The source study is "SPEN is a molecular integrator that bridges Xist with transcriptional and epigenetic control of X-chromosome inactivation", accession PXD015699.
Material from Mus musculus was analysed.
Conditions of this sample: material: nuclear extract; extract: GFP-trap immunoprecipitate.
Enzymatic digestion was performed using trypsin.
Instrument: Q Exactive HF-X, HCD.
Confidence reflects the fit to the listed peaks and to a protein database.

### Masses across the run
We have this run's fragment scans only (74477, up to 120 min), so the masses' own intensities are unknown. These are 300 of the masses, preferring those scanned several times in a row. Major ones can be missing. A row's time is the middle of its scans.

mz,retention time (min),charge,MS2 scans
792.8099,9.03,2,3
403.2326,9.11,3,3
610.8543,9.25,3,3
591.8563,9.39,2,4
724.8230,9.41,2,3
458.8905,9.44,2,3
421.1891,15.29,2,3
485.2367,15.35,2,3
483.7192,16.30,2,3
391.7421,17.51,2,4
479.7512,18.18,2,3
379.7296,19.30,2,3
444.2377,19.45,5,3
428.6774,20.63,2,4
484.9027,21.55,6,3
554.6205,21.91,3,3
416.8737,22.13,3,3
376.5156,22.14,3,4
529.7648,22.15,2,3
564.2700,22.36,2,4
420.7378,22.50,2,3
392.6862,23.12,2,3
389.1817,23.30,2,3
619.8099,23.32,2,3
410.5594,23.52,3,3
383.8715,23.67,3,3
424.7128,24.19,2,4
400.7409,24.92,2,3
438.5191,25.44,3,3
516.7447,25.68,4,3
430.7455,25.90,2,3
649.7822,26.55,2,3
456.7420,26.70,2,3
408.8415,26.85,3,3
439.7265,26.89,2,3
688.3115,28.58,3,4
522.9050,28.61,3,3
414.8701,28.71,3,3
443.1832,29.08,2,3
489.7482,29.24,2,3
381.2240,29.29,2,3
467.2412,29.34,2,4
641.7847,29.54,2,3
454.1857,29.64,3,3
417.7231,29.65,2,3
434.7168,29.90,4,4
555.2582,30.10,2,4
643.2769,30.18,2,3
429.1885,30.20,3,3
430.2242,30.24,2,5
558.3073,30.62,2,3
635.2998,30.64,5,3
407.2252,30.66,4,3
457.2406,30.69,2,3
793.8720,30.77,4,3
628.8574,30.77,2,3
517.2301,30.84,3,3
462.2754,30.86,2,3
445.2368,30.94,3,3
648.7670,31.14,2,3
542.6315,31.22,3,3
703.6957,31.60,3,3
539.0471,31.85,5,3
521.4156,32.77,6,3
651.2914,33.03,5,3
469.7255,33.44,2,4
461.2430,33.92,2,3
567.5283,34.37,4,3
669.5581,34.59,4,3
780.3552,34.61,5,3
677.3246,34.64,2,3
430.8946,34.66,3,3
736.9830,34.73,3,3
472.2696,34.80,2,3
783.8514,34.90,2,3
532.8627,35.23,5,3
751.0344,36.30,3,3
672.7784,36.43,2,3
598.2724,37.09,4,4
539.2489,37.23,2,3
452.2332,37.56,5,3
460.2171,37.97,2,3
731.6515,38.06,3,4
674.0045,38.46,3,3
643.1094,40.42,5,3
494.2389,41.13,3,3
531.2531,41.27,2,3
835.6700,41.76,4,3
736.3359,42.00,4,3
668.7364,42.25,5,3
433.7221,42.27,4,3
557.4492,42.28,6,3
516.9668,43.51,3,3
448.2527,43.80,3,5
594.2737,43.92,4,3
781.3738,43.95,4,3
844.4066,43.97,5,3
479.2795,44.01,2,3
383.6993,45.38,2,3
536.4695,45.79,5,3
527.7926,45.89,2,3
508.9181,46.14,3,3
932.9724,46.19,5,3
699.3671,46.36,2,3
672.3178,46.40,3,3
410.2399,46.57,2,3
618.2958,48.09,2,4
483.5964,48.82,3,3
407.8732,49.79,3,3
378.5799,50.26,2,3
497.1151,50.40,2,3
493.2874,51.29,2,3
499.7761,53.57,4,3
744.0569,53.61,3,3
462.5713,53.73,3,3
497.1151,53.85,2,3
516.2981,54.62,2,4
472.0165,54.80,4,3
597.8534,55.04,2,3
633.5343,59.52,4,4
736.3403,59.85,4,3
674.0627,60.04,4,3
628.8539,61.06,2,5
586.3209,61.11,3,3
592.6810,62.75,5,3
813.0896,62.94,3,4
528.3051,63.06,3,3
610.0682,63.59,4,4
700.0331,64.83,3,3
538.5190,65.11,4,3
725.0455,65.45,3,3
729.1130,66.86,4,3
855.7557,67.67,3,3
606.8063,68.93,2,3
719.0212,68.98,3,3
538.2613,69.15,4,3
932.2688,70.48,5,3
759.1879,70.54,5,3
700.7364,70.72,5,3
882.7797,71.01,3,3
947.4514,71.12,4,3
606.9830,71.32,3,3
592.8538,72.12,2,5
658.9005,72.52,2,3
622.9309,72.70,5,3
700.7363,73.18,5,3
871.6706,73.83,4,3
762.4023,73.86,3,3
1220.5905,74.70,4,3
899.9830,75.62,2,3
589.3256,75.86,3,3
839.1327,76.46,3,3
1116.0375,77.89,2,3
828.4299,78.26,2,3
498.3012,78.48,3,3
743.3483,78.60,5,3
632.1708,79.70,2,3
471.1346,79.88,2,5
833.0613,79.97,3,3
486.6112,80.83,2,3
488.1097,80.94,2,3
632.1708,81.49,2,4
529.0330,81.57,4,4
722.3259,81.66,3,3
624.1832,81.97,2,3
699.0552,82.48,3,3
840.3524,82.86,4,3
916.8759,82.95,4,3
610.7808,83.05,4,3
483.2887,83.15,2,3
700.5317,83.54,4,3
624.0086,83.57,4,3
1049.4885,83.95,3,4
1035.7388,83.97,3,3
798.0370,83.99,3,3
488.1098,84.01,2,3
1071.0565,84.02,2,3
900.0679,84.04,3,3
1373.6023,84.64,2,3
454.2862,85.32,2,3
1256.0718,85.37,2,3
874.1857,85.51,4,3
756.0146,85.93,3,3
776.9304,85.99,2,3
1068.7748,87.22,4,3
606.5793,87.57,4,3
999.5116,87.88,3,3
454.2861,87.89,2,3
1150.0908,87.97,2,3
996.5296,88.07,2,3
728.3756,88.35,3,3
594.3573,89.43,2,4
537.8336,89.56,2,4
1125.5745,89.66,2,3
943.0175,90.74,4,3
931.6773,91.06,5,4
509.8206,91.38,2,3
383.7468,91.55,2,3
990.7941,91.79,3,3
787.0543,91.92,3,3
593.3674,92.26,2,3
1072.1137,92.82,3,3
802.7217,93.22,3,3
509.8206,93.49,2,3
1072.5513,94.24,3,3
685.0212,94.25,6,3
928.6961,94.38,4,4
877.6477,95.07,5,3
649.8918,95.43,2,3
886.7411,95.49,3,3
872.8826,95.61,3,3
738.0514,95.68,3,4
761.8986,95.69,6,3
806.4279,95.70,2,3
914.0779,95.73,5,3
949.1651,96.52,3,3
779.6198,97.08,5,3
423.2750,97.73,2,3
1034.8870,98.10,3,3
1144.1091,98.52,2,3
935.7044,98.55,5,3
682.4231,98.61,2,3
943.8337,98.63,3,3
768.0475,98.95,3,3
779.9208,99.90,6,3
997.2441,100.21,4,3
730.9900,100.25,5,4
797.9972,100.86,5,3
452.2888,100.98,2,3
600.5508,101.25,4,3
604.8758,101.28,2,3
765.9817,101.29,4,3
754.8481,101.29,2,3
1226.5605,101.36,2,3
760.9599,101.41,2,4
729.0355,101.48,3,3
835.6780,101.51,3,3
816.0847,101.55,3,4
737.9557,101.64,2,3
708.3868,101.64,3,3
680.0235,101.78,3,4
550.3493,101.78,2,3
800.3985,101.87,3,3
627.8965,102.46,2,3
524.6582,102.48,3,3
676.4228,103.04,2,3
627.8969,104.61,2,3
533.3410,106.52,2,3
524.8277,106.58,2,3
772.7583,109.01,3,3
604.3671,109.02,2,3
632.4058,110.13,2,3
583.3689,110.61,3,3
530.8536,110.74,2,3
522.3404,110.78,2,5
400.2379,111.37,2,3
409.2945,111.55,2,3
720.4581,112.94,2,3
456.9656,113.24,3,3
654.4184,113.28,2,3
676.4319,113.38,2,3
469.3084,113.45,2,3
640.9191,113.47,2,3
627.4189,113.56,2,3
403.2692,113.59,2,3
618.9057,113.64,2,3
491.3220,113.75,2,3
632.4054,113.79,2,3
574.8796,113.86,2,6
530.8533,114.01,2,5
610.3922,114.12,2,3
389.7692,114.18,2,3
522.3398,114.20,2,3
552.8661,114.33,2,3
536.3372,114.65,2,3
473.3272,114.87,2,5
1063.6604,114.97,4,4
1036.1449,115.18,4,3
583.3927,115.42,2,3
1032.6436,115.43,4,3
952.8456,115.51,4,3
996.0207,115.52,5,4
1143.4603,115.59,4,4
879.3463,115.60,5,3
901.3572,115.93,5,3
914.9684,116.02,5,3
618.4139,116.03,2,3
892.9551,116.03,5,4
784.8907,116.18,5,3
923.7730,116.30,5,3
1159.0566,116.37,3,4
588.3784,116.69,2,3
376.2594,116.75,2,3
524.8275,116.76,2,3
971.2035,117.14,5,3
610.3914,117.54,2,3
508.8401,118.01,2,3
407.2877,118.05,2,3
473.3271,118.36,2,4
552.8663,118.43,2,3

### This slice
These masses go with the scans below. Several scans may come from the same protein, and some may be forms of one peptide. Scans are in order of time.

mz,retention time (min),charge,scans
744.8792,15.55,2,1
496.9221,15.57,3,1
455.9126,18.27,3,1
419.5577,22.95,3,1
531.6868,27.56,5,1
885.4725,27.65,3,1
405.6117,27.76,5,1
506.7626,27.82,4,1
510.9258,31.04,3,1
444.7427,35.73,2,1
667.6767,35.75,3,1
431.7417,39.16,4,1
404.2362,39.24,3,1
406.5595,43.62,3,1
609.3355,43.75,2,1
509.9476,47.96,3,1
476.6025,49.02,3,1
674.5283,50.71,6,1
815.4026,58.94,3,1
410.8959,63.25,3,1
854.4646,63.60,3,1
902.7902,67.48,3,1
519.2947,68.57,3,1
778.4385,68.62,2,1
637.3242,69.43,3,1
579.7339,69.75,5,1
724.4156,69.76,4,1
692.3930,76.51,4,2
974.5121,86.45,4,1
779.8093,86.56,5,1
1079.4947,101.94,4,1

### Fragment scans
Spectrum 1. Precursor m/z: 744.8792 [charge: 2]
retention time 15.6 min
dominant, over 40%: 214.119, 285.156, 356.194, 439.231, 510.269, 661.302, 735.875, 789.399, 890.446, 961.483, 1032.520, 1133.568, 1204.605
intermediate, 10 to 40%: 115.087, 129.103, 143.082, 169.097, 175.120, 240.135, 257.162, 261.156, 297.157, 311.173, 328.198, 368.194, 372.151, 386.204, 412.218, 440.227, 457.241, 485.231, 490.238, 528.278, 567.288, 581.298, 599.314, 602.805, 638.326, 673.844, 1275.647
Matched peaks:
* 115.09 = a2
* 143.08 = b2
* 175.12 = y1
* 214.12 = b3
* 257.16 = a4
* 285.16 = b4
* 328.20 = a5
* 356.19 = b5
* 439.23 = b6-18
* 457.24 = b6
* 490.24 = y6
* 510.27 = b7-18
* 528.28 = b7
* 567.29 = y13^2
* 599.31 = b8
* 602.81 = y14^2
* 638.33 = y15^2
* 661.30 = y8
* 673.84 = y16^2
* 735.88 = prec-18^2
* 789.40 = y9
* 890.45 = y10
* 961.48 = y11
* 1032.52 = y12
* 1133.57 = y13
* 1204.61 = y14
* 1275.65 = y15
Candidates, best first:
1. AAAAATAATKGNGGGSGR	very strong
Source protein: Very-long-chain (3R)-3-hydroxyacyl-CoA dehydratase 2 (Hacd2, Q9D3B1)

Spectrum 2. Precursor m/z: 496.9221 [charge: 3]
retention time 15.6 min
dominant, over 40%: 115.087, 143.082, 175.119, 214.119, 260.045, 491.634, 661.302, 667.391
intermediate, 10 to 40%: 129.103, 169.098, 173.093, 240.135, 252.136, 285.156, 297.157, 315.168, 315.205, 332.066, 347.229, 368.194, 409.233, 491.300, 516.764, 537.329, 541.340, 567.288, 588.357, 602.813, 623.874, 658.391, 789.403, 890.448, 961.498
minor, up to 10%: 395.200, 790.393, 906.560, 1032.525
Same neutral mass as scan 1, at another charge and at about the same time. Recurring here: scan 1's b4, y1, y8, y9, y10, y12, y13^2 and y14^2.
Matched peaks:
* 115.09 = a2
* 143.08 = b2
* 173.09 = int AT
* 175.12 = y1
* 214.12 = b3
* 285.16 = b4
* 315.17 = int AAAT
* 395.20 = y9^2
* 516.76 = y12^2
* 567.29 = y13^2
* 602.81 = y14^2
* 661.30 = y8
* 789.40 = y9
* 890.45 = y10
* 1032.53 = y12
Candidates, best first:
1. AAAAATAATKGNGGGSGR	very strong
Source protein: Very-long-chain (3R)-3-hydroxyacyl-CoA dehydratase 2 (Hacd2, Q9D3B1)

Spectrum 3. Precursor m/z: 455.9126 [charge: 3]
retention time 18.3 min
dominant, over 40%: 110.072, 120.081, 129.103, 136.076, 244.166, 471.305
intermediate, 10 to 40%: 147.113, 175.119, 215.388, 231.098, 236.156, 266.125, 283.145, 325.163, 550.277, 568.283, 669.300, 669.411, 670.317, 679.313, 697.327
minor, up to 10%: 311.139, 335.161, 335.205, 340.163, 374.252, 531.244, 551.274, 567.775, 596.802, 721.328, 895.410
Matched peaks:
* 175.12 = y1
* 236.16 = y4^2
* 325.16 = b3-18
* 335.21 = y6^2
* 340.16 = b6-18^2
* 374.25 = y3
* 471.31 = y4
* 550.28 = b5-18
* 568.28 = b5
* 669.41 = y6
* 679.31 = b6-18
* 697.33 = b6
Candidates, best first:
1. EGRPQEPTPAKR	strong
Source protein: Serine/arginine repetitive matrix protein 2 (Srrm2, Q8BTI8)

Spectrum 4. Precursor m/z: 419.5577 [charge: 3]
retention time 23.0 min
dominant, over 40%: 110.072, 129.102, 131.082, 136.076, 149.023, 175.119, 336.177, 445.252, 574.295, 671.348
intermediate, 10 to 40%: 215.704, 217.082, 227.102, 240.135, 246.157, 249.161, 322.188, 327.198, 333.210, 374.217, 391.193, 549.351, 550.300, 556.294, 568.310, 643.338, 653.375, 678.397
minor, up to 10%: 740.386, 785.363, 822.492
Matched peaks:
* 175.12 = y1
* 227.10 = int PE
* 240.14 = b2-18
* 246.16 = y2
* 336.18 = y6^2
* 374.22 = y3
* 445.25 = y4
* 568.31 = b5-18
* 574.30 = y5
* 671.35 = y6
Candidates, best first:
1. EKQLSPEAQAR	very strong
Source protein: PHD finger protein 14 (Phf14, Q9D4H9)

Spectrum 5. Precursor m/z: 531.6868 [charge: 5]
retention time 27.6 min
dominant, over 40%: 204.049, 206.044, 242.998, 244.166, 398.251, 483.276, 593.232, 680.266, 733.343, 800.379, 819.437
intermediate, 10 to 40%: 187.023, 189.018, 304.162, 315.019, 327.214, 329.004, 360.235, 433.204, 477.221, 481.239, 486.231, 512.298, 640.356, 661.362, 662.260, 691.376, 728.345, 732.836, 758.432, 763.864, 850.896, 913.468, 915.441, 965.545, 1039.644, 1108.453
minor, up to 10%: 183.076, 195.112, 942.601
Matched peaks:
* 327.21 = b3
* 398.25 = b4
* 512.30 = b5
* 640.36 = b6
* 758.43 = y13^2
* 942.60 = y8
* 1039.64 = y9
Candidates, best first:
1. RLGANQENQQPNHQPPGKKPFLR	strong
Source protein: Kinesin-like protein KIF20A (Kif20a, P97329)

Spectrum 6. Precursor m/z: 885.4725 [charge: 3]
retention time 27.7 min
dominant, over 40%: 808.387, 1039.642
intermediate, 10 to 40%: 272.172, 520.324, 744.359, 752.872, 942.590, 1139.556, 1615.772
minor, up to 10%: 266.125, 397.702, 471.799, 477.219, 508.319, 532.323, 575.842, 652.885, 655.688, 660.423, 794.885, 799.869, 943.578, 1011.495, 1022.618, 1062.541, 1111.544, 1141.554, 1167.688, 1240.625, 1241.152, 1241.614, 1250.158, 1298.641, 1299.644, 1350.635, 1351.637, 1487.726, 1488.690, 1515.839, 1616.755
Matched peaks:
* 266.13 = int HQ
* 471.80 = y8^2
* 477.22 = int QPNH
* 520.32 = y9^2
* 532.32 = y4
* 575.84 = y10-17^2
* 652.89 = y11^2
* 660.42 = y5
* 744.36 = b13^2
* 799.87 = b14-17^2
* 808.39 = b14^2
* 942.59 = y8
* 1011.50 = b9
* 1022.62 = y9-17
* 1039.64 = y9
* 1139.56 = b10
* 1167.69 = y10
* 1241.15 = y22-17^2
* 1350.64 = b12
* 1351.64 = b12 iso1
* 1487.73 = b13
* 1515.84 = y13
* 1615.77 = b14
Candidates, best first:
1. RLGANQENQQPNHQPPGKKPFLR	strong
Source protein: Kinesin-like protein KIF20A (Kif20a, P97329)

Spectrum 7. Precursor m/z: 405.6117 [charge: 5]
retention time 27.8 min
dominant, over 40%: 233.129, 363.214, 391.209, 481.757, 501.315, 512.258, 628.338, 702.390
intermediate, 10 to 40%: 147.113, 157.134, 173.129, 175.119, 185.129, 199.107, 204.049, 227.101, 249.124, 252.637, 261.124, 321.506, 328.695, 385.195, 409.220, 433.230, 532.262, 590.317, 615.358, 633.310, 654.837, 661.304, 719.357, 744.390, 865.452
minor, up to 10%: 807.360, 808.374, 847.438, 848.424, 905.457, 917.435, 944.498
Matched peaks:
* 175.12 = y1
* 328.70 = y5^2
* 363.21 = a3
* 391.21 = b3
* 512.26 = y12^3
* 590.32 = y9^2
* 654.84 = y10^2
* 719.36 = y11^2
* 905.46 = y7-17
Candidates, best first:
1. RSFVPEEEKHEERVPR	strong
Source protein: PHD finger protein 14 (Phf14, Q9D4H9)

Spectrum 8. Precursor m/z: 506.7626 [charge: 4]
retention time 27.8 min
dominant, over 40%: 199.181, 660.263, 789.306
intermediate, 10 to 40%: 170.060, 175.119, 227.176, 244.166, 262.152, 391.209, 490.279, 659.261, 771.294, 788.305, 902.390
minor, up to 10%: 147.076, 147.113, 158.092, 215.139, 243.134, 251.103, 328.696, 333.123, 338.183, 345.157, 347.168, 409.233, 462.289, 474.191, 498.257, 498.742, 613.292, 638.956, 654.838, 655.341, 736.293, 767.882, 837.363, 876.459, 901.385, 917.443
The same neutral mass as scan 7, at another charge and at about the same time. Shared peaks include that scan's b3, y1, y5^2 and y10^2.
Matched peaks:
* 158.09 = y1-17
* 175.12 = y1
* 328.70 = y5^2
* 391.21 = b3
* 490.28 = b4
* 654.84 = y10^2
* 655.34 = y10^2 iso1
* 767.88 = y12^2
Candidates, best first:
1. RSFVPEEEKHEERVPR	strong
Source protein: PHD finger protein 14 (Phf14, Q9D4H9)

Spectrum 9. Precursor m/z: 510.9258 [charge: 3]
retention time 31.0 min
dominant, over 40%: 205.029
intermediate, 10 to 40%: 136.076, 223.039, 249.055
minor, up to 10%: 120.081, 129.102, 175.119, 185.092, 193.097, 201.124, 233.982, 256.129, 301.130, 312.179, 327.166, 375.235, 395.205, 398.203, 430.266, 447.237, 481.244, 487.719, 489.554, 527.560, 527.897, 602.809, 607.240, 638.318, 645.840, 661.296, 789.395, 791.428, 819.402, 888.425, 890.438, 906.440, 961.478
Relative to scan 2, this peptide measures about 42.01 Da heavier. The peaks in common include scan 2's y1, y8, y9, y9^2, y10 and y14^2. Moved by the same mass: that scan's b2 to 185.09, b3 to 256.13, b4 to 327.17.
Matched peaks:
* 175.12 = y1
* 185.09 = b2
* 256.13 = b3
* 327.17 = b4
* 395.21 = y9^2
* 398.20 = b5
* 481.24 = y11^2
* 602.81 = y14^2
* 638.32 = y15^2
* 661.30 = y8
* 789.40 = y9
* 890.44 = y10
* 961.48 = y11
Candidates, best first:
1. (+42.01)-AAAAATAATKGNGGGSGR	very strong
Source protein: Very-long-chain (3R)-3-hydroxyacyl-CoA dehydratase 2 (Hacd2, Q9D3B1)

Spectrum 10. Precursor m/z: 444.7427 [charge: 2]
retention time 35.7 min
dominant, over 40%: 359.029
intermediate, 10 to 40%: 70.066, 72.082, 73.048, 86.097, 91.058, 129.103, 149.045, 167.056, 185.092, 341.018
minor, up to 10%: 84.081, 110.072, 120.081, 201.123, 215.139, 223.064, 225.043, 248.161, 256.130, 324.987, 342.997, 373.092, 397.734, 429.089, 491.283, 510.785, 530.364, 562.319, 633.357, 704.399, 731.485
Against scan 9, the neutral mass is about 642.28 Da lighter. Recurring here: scan 9's b2 and b3. Shifted by that mass: scan 9's y10 to 248.16 (y2 here).
Matched peaks:
* 84.08 = immonium K-17
* 129.10 = y1-18
* 185.09 = b2
* 248.16 = y2
* 256.13 = b3
* 491.28 = y5
* 562.32 = y6
* 633.36 = y7
* 704.40 = y8
Candidates, best first:
1. (+42.01)-AAAAATAATK	strong
Source protein: Very-long-chain (3R)-3-hydroxyacyl-CoA dehydratase 2 (Hacd2, Q9D3B1)

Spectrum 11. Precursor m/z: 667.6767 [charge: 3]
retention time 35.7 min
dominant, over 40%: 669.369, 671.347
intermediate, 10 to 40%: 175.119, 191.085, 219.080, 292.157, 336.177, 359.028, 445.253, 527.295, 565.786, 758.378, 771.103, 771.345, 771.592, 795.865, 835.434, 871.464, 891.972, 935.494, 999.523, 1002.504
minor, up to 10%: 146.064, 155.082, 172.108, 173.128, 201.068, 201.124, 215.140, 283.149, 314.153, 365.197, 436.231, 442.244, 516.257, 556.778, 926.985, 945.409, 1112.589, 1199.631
Relative to scan 4, the neutral mass is about 744.36 Da heavier. The peaks in common include scan 4's y1, y4, y6 and y6^2.
Matched peaks:
* 173.13 = int SL-28
* 175.12 = y1
* 191.09 = a2
* 201.07 = b2-18
* 201.12 = int SL
* 219.08 = b2
* 314.15 = b3-18
* 336.18 = y6^2
* 436.23 = y8^2
* 445.25 = y4
* 527.30 = int LQER
* 556.78 = b9-18^2
* 565.79 = b9^2
* 671.35 = y6
* 758.38 = y7
* 835.43 = y14^2
* 871.46 = y8
* 891.97 = y15^2
* 926.99 = y16-17^2
* 935.49 = y16^2
* 999.52 = y9
* 1002.50 = b8
Candidates, best first:
1. MSLQEREKQLSPEAQAR	very strong
Source protein: PHD finger protein 14 (Phf14, Q9D4H9)

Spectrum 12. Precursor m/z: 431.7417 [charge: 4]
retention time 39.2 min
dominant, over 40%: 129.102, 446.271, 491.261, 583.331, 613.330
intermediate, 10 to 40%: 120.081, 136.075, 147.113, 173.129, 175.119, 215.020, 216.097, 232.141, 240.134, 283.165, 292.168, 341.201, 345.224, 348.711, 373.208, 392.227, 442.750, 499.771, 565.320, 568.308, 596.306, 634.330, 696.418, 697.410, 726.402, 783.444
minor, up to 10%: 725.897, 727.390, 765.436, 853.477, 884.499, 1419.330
Matched peaks:
* 175.12 = y1
* 216.10 = int NT
* 232.14 = y2
* 283.17 = y5-18^2
* 292.17 = y5^2
* 345.22 = y3
* 348.71 = y6^2
* 392.23 = y7^2
* 442.75 = y8^2
* 446.27 = y4
* 491.26 = y9-17^2
* 499.77 = y9^2
* 565.32 = y5-18
* 583.33 = y5
* 596.31 = b6-17
* 613.33 = b6
* 696.42 = y6
* 765.44 = y7-18
* 783.44 = y7
* 884.50 = y8
Candidates, best first:
1. LKEAGNINTSLHTLGR	very strong
Source protein: Kinesin-like protein KIF20A (Kif20a, P97329)

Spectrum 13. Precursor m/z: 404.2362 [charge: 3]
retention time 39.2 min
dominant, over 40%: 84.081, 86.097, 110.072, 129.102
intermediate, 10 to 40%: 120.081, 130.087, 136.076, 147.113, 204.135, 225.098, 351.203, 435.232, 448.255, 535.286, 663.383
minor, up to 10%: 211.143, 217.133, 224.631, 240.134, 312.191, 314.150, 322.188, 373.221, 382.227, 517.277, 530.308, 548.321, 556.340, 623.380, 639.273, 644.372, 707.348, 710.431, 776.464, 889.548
Matched peaks:
* 84.08 = immonium K-17
* 86.10 = immonium L/I
* 110.07 = immonium H
* 120.08 = immonium F
* 129.10 = y1-18
* 130.09 = y1-17
* 147.11 = y1
* 204.14 = y2
* 211.14 = int PL
* 224.63 = y4^2
* 225.10 = b2
* 351.20 = y3
* 373.22 = b7-18^2
* 382.23 = b7^2
* 435.23 = b4
* 448.26 = y4
* 517.28 = y5-18
* 530.31 = b5-18
* 535.29 = y5
* 548.32 = b5
* 663.38 = y6
* 776.46 = y7
* 889.55 = y8
Candidates, best first:
1. HSPLLKSPFGK	very strong
Source protein: Kinesin-like protein KIF20A (Kif20a, P97329)

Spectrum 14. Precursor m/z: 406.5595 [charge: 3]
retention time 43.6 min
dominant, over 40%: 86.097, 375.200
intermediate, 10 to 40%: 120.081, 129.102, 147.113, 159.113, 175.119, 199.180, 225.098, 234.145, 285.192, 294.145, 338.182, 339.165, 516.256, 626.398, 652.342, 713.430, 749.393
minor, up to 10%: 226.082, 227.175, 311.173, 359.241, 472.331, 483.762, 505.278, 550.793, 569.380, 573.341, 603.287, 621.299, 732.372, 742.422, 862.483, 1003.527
Matched peaks:
* 86.10 = immonium L/I
* 120.08 = immonium F
* 129.10 = y1-18
* 147.11 = y1
* 199.18 = int LI-28
* 225.10 = b2-18
* 226.08 = b2-17
* 227.18 = int LI
* 234.15 = y2
* 338.18 = b3-18
* 339.17 = b3-17
* 375.20 = y6^2
* 483.76 = b8-18^2
* 505.28 = y4
* 516.26 = int PFRD
* 603.29 = int PFRDS
* 652.34 = y5
* 732.37 = y6-17
* 749.39 = y6
* 862.48 = y7
Candidates, best first:
1. QNLIPFRDSK	very strong
Source protein: Kinesin-like protein KIF20A (Kif20a, P97329)

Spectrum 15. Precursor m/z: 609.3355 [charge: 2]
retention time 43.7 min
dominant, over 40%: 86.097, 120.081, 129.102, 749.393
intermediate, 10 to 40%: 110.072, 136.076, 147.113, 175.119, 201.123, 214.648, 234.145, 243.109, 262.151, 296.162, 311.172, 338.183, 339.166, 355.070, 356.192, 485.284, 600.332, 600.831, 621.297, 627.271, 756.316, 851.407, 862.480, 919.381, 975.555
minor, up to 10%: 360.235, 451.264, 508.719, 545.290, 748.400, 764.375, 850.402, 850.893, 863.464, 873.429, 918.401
Same neutral mass as scan 14, in a different charge state and at about the same time. Recurring here: scan 14's y1, y2, y6 and y7.
Matched peaks:
* 86.10 = immonium L/I
* 120.08 = immonium F
* 129.10 = y1-18
* 147.11 = y1
* 234.15 = y2
* 243.11 = b2
* 338.18 = b3-18
* 339.17 = b3-17
* 356.19 = b3
* 451.26 = b4-18
* 600.33 = prec-18^2
* 600.83 = prec-18^2 iso1
* 749.39 = y6
* 862.48 = y7
* 975.56 = y8
Candidates, best first:
1. QNLIPFRDSK	very strong
Source protein: Kinesin-like protein KIF20A (Kif20a, P97329)

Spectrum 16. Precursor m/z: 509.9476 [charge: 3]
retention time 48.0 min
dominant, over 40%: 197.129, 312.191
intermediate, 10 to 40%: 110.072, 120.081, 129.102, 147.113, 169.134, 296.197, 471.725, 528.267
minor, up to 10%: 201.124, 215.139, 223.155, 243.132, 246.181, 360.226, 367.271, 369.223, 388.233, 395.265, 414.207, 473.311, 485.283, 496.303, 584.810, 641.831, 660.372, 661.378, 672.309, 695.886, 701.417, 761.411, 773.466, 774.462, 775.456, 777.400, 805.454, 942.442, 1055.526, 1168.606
Matched peaks:
* 110.07 = immonium H
* 129.10 = y1-18
* 147.11 = y1
* 223.16 = a2
* 246.18 = y2
* 360.23 = y3
* 414.21 = b6^2
* 471.73 = b7^2
* 473.31 = y4
* 528.27 = b8^2
* 584.81 = b9^2
* 641.83 = b10^2
* 695.89 = y11^2
* 701.42 = y6
* 942.44 = b7
* 1055.53 = b8
* 1168.61 = b9
Candidates, best first:
1. HLREYQDLLNVK	very strong
Source protein: Vimentin (Vim, P20152) (or a close relative)

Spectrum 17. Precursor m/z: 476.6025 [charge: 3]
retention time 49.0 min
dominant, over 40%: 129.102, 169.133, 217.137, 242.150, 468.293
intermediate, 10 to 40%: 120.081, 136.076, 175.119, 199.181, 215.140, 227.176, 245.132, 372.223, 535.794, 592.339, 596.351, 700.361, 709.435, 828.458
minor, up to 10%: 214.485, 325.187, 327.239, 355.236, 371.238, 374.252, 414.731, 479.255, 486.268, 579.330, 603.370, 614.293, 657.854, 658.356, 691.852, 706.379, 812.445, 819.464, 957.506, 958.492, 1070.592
Matched peaks:
* 129.10 = y1-18
* 217.14 = a2
* 245.13 = b2
* 372.22 = y4
* 414.73 = y8^2
* 479.26 = y9^2
* 486.27 = y5
* 535.79 = y10^2
* 592.34 = y11^2
* 657.85 = y12^2
* 658.36 = y12^2 iso1
* 700.36 = y7
* 828.46 = y8
* 957.51 = y9
* 1070.59 = y10
Candidates, best first:
1. LMLLEKDVNPGAK	very strong
Source protein: Serine/arginine repetitive matrix protein 2 (Srrm2, Q8BTI8)
Probable co-eluting peptide: AGLLQPPVR (2+, m/z 475.79): y1 175.12, b3 242.15, b4 355.24, y3 371.24, y4 468.29, y5 596.35, y6 709.44

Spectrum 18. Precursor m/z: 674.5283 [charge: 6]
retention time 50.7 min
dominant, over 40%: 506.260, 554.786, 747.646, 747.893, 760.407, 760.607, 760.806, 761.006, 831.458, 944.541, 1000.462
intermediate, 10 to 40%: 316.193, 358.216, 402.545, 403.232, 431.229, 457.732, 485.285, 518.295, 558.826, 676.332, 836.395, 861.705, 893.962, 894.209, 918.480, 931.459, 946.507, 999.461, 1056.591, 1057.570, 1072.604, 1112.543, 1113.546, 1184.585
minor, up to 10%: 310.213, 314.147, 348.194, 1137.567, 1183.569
Matched peaks:
* 316.19 = y5^2
* 358.22 = b3
* 518.30 = y4
* 831.46 = y7
* 944.54 = y8
* 1056.59 = b9
* 1072.60 = y9
Candidates, best first:
1. LMLLEKDVNPGAKEETPGQRPVVTETHQLAELNEKK	strong
Source protein: Serine/arginine repetitive matrix protein 2 (Srrm2, Q8BTI8)

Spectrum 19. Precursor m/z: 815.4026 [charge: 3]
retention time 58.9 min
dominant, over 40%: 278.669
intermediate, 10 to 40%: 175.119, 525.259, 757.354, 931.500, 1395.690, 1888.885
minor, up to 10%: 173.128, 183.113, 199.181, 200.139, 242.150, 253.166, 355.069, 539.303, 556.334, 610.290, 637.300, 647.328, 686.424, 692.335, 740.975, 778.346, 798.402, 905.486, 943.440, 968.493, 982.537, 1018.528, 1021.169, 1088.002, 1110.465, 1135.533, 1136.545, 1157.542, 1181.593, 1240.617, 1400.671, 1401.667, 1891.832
Matched peaks:
* 175.12 = y1
* 253.17 = b2-17
* 278.67 = y4^2
* 525.26 = y9^2
* 539.30 = y4-17
* 556.33 = y4
* 757.35 = y13^2
* 931.50 = b9
* 943.44 = y17^2
* 1018.53 = b10
* 1088.00 = y20^2
* 1157.54 = y21-17^2
* 1181.59 = b11
* 1395.69 = b13
* 1888.89 = b18
Candidates, best first:
1. LRAAFGISDSYVDGSSFDPQRR	strong
Source protein: Serine/arginine repetitive matrix protein 2 (Srrm2, Q8BTI8)

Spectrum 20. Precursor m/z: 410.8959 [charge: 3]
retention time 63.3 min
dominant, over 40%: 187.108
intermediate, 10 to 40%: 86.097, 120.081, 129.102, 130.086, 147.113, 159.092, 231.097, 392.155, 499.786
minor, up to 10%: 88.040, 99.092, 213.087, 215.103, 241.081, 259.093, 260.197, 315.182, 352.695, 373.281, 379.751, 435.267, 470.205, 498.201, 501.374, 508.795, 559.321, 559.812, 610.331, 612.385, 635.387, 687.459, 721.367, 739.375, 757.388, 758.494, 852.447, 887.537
Matched peaks:
* 86.10 = immonium L/I
* 88.04 = a1
* 129.10 = y1-18
* 130.09 = y1-17
* 147.11 = y1
* 159.09 = immonium W
* 187.11 = a2
* 215.10 = b2
* 231.10 = int EE-28
* 241.08 = int EE-18
* 259.09 = int EE
* 260.20 = y2
* 315.18 = int WK
* 373.28 = y3
* 379.75 = y6^2
* 435.27 = y7-18^2
* 499.79 = y8-18^2
* 501.37 = y4
* 508.80 = y8^2
* 687.46 = y5
* 758.49 = y6
* 887.54 = y7
Candidates, best first:
1. DVEEAWKLLK	very strong
Source protein: Kinesin-like protein KIF20A (Kif20a, P97329)

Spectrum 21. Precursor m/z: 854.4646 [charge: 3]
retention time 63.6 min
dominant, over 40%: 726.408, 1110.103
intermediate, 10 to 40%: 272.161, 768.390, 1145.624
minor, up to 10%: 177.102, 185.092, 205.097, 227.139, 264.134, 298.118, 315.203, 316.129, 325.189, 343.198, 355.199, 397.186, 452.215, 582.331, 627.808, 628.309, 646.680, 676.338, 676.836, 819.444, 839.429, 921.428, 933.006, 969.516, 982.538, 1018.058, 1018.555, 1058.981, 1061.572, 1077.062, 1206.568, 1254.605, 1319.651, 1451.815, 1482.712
Matched peaks:
* 185.09 = int PS
* 272.16 = b3
* 315.20 = a4
* 325.19 = b4-18
* 343.20 = b4
* 355.20 = int VAPS
* 726.41 = y15^2
* 819.44 = y17^2
* 933.01 = y19^2
* 982.54 = y20^2
* 1018.06 = y21^2
* 1018.56 = y21^2 iso1
* 1061.57 = y22^2
* 1110.10 = y23^2
* 1145.62 = y24^2
* 1451.82 = y15
Candidates, best first:
1. TAVAPSAVNLADPRTPAASAVNLAGAR	strong
Source protein: Serine/arginine repetitive matrix protein 2 (Srrm2, Q8BTI8)

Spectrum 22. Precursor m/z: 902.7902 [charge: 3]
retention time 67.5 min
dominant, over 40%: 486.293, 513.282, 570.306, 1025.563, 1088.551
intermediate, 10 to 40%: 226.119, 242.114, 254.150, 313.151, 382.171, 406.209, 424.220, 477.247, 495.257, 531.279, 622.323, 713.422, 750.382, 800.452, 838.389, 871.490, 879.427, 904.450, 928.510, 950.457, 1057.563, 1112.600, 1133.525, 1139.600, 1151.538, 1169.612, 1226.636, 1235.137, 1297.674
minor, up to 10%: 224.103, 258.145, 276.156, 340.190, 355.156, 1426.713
Matched peaks:
* 226.12 = int PQ
* 242.11 = b3-18
* 258.15 = y2-18
* 276.16 = y2
* 313.15 = b4-18
* 340.19 = int PLE
* 486.29 = y4
* 513.28 = y11^2
* 531.28 = b6
* 622.32 = int PLGPQE
* 713.42 = y7
* 800.45 = y8
* 871.49 = y9
* 928.51 = y10
* 1025.56 = y11
* 1088.55 = y23^2
* 1112.60 = y12
* 1169.61 = y13
* 1226.64 = y14
* 1297.67 = y15
* 1426.71 = y16
Candidates, best first:
1. ASTASLPLGPQEQEAGGSPGASGGLPLEK	strong
Source protein: Transcription factor SOX-15 (Sox15, P43267)

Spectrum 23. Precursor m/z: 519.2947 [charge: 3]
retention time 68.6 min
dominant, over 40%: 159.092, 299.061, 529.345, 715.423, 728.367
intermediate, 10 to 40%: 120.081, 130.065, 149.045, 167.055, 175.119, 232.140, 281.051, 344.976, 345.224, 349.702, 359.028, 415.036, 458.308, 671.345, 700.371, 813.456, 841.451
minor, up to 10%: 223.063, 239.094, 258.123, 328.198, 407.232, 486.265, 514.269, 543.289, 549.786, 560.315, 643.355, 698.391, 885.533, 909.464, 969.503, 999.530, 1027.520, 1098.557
Matched peaks:
* 159.09 = immonium W
* 175.12 = y1
* 232.14 = y2
* 258.12 = int WA
* 328.20 = y3-17
* 345.22 = y3
* 349.70 = y6-17^2
* 458.31 = y4
* 486.27 = b4
* 514.27 = b9^2
* 529.35 = y5
* 543.29 = b5
* 549.79 = b10^2
* 643.36 = a6
* 671.35 = b6
* 698.39 = y6-17
* 700.37 = a7
* 715.42 = y6
* 728.37 = b7
* 813.46 = a8
* 841.45 = b8
* 885.53 = y8
* 1098.56 = b10
Candidates, best first:
1. LRSEGQGIWALLGR	very strong
Source protein: PHD finger protein 14 (Phf14, Q9D4H9)

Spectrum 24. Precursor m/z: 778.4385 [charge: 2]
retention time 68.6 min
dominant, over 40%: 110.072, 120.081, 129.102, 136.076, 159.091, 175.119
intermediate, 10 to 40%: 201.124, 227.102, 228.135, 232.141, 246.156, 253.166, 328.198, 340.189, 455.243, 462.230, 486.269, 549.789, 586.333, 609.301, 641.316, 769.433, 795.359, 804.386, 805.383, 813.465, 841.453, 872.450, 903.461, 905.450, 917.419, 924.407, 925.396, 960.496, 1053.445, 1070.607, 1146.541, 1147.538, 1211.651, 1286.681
Same neutral mass as scan 23, in a different charge state and at about the same time. Shared peaks include scan 23's b4, b8, b10^2, y1 and y2.
Matched peaks:
* 159.09 = immonium W
* 175.12 = y1
* 232.14 = y2
* 253.17 = b2-17
* 328.20 = y3-17
* 486.27 = b4
* 549.79 = b10^2
* 769.43 = prec-18^2
* 841.45 = b8
* 1070.61 = y10
* 1211.65 = b11
* 1286.68 = y12
Candidates, best first:
1. LRSEGQGIWALLGR	very strong
Source protein: PHD finger protein 14 (Phf14, Q9D4H9)

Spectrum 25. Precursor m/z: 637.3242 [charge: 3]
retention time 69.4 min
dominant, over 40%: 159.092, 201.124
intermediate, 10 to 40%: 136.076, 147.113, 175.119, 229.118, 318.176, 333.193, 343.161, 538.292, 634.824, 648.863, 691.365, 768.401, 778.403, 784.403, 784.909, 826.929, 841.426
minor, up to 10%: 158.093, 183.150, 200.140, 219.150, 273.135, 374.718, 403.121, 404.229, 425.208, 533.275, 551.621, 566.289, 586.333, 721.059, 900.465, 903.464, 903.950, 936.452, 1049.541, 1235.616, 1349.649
Matched peaks:
* 147.11 = y1
* 159.09 = immonium W
* 201.12 = a2
* 229.12 = b2
* 333.19 = y2
* 343.16 = b3
* 404.23 = y3
* 533.28 = y4
* 566.29 = y9^2
* 634.82 = y10^2
* 691.37 = y11^2
* 784.40 = y12^2
* 784.91 = y12^2 iso1
* 841.43 = y13^2
Candidates, best first:
1. DLNWIHVRDVEEAWK	very strong
Source protein: Kinesin-like protein KIF20A (Kif20a, P97329)

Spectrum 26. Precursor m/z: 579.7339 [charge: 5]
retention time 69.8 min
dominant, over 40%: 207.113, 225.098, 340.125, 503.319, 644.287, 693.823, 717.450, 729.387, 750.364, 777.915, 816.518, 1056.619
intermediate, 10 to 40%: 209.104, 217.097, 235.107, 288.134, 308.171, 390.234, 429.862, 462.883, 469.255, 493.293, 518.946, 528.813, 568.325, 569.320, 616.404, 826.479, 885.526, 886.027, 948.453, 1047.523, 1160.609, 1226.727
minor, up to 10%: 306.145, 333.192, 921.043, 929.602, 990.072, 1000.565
Matched peaks:
* 207.11 = a2
* 217.10 = b2-18
* 235.11 = b2
* 288.13 = b3-18
* 306.15 = b3
* 308.17 = int VHA
* 528.81 = y9^2
* 885.53 = y16^2
* 886.03 = y16^2 iso1
* 921.04 = y17^2
* 1056.62 = y9
* 1226.73 = y11
Candidates, best first:
1. FSALASQLVHAPPVHLGIPSLHSFIKK	weak
Source protein: Kinesin-like protein KIF20A (Kif20a, P97329), if the peptide is right
Probable co-eluting peptide: SHDPEEAIRHDVIVTIITAAK (4+, m/z 579.56): b2 225.10, b3 340.13, y4 390.23, y5 503.32, y6 616.40, y7 717.45, y8 816.52, y9 929.60

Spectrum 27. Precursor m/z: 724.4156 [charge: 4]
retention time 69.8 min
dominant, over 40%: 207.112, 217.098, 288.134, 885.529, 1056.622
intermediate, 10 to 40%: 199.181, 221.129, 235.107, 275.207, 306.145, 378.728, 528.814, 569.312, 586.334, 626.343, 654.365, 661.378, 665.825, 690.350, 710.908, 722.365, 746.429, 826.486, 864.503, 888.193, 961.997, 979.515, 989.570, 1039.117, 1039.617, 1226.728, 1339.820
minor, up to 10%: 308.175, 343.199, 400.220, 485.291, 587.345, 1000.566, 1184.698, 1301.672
Matched peaks:
* 207.11 = a2
* 217.10 = b2-18
* 235.11 = b2
* 275.21 = y2
* 288.13 = b3-18
* 306.15 = b3
* 308.18 = int VHA
* 343.20 = int SALA
* 400.22 = int LASQ
* 528.81 = y9^2
* 885.53 = y16^2
* 989.57 = y18^2
* 1039.12 = y19^2
* 1039.62 = y19^2 iso1
* 1056.62 = y9
* 1226.73 = y11
* 1339.82 = y12
Candidates, best first:
1. FSALASQLVHAPPVHLGIPSLHSFIKK	strong
Source protein: Kinesin-like protein KIF20A (Kif20a, P97329)

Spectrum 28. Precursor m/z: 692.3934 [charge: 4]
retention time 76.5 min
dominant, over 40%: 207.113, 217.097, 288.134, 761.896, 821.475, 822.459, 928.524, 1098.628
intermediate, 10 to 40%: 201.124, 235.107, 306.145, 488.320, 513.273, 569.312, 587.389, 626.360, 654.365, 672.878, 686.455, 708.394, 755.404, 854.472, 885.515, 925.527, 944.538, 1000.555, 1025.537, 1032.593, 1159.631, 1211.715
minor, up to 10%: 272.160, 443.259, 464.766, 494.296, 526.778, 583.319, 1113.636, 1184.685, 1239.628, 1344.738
Relative to scan 27, this peptide measures about 128.09 Da lighter. Recurring here: that scan's b2 and b3. Moved by the same mass, divided by the ion's charge: that scan's y9 to 928.52 (y8 here), y9^2 to 464.77 (y8^2 here), y11 to 1098.63 (y10 here), y12 to 1211.72 (y11 here), y16^2 to 821.48 (y15^2 here).
Matched peaks:
* 201.12 = int SL
* 207.11 = a2
* 217.10 = b2-18
* 235.11 = b2
* 272.16 = int SAL
* 288.13 = b3-18
* 306.15 = b3
* 464.77 = y8^2
* 494.30 = y4
* 821.48 = y15^2
* 854.47 = b17-18^2
* 925.53 = y17^2
* 928.52 = y8
* 1098.63 = y10
* 1211.72 = y11
Candidates, best first:
1. FSALASQLVHAPPVHLGIPSLHSFIK	strong
Source protein: Kinesin-like protein KIF20A (Kif20a, P97329)

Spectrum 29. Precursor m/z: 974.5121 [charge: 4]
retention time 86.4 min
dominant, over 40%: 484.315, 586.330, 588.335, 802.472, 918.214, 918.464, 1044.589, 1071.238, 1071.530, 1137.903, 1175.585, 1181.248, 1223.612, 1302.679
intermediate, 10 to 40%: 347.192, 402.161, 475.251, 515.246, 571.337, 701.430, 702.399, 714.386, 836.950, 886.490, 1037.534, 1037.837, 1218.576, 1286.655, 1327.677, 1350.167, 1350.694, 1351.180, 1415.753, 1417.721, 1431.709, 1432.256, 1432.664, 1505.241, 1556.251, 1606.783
Matched peaks:
* 347.19 = y3
* 475.25 = y4
* 484.32 = b4
* 571.34 = b5
* 588.34 = y5
* 701.43 = y6
* 802.47 = y7
* 836.95 = y14^2
* 1037.53 = y25^3
* 1044.59 = y9
* 1137.90 = y28^3
* 1223.61 = y30^3
* 1302.68 = y11
* 1350.17 = y22^2
* 1415.75 = y12
* 1417.72 = b23-17^2
* 1431.71 = y23^2
* 1505.24 = y24^2
Candidates, best first:
1. ILKESLTTFYQEQIQERDEKIEELETLLQEAK	very strong
Source protein: Kinesin-like protein KIF20A (Kif20a, P97329)

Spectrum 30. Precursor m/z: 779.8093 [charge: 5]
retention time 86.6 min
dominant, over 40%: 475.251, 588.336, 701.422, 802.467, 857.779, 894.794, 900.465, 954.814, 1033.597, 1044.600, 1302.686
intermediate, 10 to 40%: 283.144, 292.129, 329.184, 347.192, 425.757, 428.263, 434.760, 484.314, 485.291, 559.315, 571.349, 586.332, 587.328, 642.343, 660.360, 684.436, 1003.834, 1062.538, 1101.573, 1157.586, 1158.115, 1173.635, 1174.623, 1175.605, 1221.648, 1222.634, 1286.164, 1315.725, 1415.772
The same neutral mass as scan 29, in a different charge state and at about the same time. The peaks in common include scan 29's y3, y4, y5, y6, y7, y9, y11 and y12.
Matched peaks:
* 292.13 = int YQ
* 329.18 = y3-18
* 347.19 = y3
* 434.76 = b8-18^2
* 475.25 = y4
* 484.31 = b4
* 571.35 = b5
* 587.33 = y10^2
* 588.34 = y5
* 684.44 = b6
* 701.42 = y6
* 802.47 = y7
* 857.78 = y21^3
* 900.47 = y22^3
* 954.81 = y23^3
* 1003.83 = y24^3
* 1033.60 = b9
* 1044.60 = y9
* 1173.64 = y10
* 1221.65 = y20^2
* 1286.16 = y21^2
* 1302.69 = y11
* 1415.77 = y12
Candidates, best first:
1. ILKESLTTFYQEQIQERDEKIEELETLLQEAK	very strong
Source protein: Kinesin-like protein KIF20A (Kif20a, P97329)

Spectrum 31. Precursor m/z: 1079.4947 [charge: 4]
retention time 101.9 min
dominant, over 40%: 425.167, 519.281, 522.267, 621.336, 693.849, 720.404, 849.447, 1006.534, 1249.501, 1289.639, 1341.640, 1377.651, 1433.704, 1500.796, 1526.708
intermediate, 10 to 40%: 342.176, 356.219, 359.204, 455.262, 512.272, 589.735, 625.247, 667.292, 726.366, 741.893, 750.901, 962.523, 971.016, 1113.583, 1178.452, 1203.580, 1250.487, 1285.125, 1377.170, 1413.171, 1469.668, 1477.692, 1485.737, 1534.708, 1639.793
Matched peaks:
* 589.74 = b9^2
* 625.25 = b10^2
* 1178.45 = b9
* 1249.50 = b10
* 1341.64 = y22^2
* 1377.17 = y23^2
Candidates, best first:
1. (-17.03)-QMREMEENFALEAANYQDTIGRLQDEIQNMKEEMAR	weak
Source protein: Vimentin (Vim, P20152), if the peptide is right

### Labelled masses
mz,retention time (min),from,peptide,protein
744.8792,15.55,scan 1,AAAAATAATKGNGGGSGR,Hacd2
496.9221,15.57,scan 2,AAAAATAATKGNGGGSGR,Hacd2
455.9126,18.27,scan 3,EGRPQEPTPAKR,Srrm2
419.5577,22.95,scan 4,EKQLSPEAQAR,Phf14
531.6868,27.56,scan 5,RLGANQENQQPNHQPPGKKPFLR,Kif20a
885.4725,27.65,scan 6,RLGANQENQQPNHQPPGKKPFLR,Kif20a
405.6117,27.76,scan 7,RSFVPEEEKHEERVPR,Phf14
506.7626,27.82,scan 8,RSFVPEEEKHEERVPR,Phf14
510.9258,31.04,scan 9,(+42.01)-AAAAATAATKGNGGGSGR,Hacd2
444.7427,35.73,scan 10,(+42.01)-AAAAATAATK,Hacd2
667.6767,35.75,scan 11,MSLQEREKQLSPEAQAR,Phf14
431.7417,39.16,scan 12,LKEAGNINTSLHTLGR,Kif20a
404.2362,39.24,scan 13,HSPLLKSPFGK,Kif20a
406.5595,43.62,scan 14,QNLIPFRDSK,Kif20a
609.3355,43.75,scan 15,QNLIPFRDSK,Kif20a
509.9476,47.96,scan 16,HLREYQDLLNVK,Vim (or a close relative)
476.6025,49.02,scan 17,LMLLEKDVNPGAK,Srrm2
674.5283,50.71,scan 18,LMLLEKDVNPGAKEETPGQRPVVTETHQLAELNEKK,Srrm2
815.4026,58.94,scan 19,LRAAFGISDSYVDGSSFDPQRR,Srrm2
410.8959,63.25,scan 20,DVEEAWKLLK,Kif20a
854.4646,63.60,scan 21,TAVAPSAVNLADPRTPAASAVNLAGAR,Srrm2
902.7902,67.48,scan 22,ASTASLPLGPQEQEAGGSPGASGGLPLEK,Sox15
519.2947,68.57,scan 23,LRSEGQGIWALLGR,Phf14
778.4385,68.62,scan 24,LRSEGQGIWALLGR,Phf14
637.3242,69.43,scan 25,DLNWIHVRDVEEAWK,Kif20a
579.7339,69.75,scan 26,FSALASQLVHAPPVHLGIPSLHSFIKK (uncertain),"Kif20a, if the peptide is right"
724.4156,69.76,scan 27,FSALASQLVHAPPVHLGIPSLHSFIKK,Kif20a
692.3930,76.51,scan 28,FSALASQLVHAPPVHLGIPSLHSFIK,Kif20a
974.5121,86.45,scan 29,ILKESLTTFYQEQIQERDEKIEELETLLQEAK,Kif20a
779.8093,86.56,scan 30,ILKESLTTFYQEQIQERDEKIEELETLLQEAK,Kif20a
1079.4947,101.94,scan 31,(-17.03)-QMREMEENFALEAANYQDTIGRLQDEIQNMKEEMAR (uncertain),"Vim, if the peptide is right"

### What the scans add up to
- Scans 1, 2, 9 and 10: 2 peptides of Very-long-chain (3R)-3-hydroxyacyl-CoA dehydratase 2 (Hacd2, Q9D3B1). These scans cover residues 2-19 of its 254 residues.
- Scans 3, 17, 18, 19 and 21: 5 peptides of Serine/arginine repetitive matrix protein 2 (Srrm2, Q8BTI8). These scans cover residues 96-131, 135-156, 2227-2253 and 2546-2557 of its 2703 residues.
- Scans 4, 7, 8, 11, 23 and 24: 4 peptides of PHD finger protein 14 (Phf14, Q9D4H9). These scans cover residues 513-529, 668-681 and 827-842 of its 941 residues.
- Scans 5, 6, 12, 13, 14, 15, 20, 25, 27, 28, 29 and 30: 9 peptides of Kinesin-like protein KIF20A (Kif20a, P97329). These scans cover residues 342-359, 423-438, 453-462, 499-525, 627-658, 827-849 and 875-885 of its 887 residues. Scan 26 may belong here too.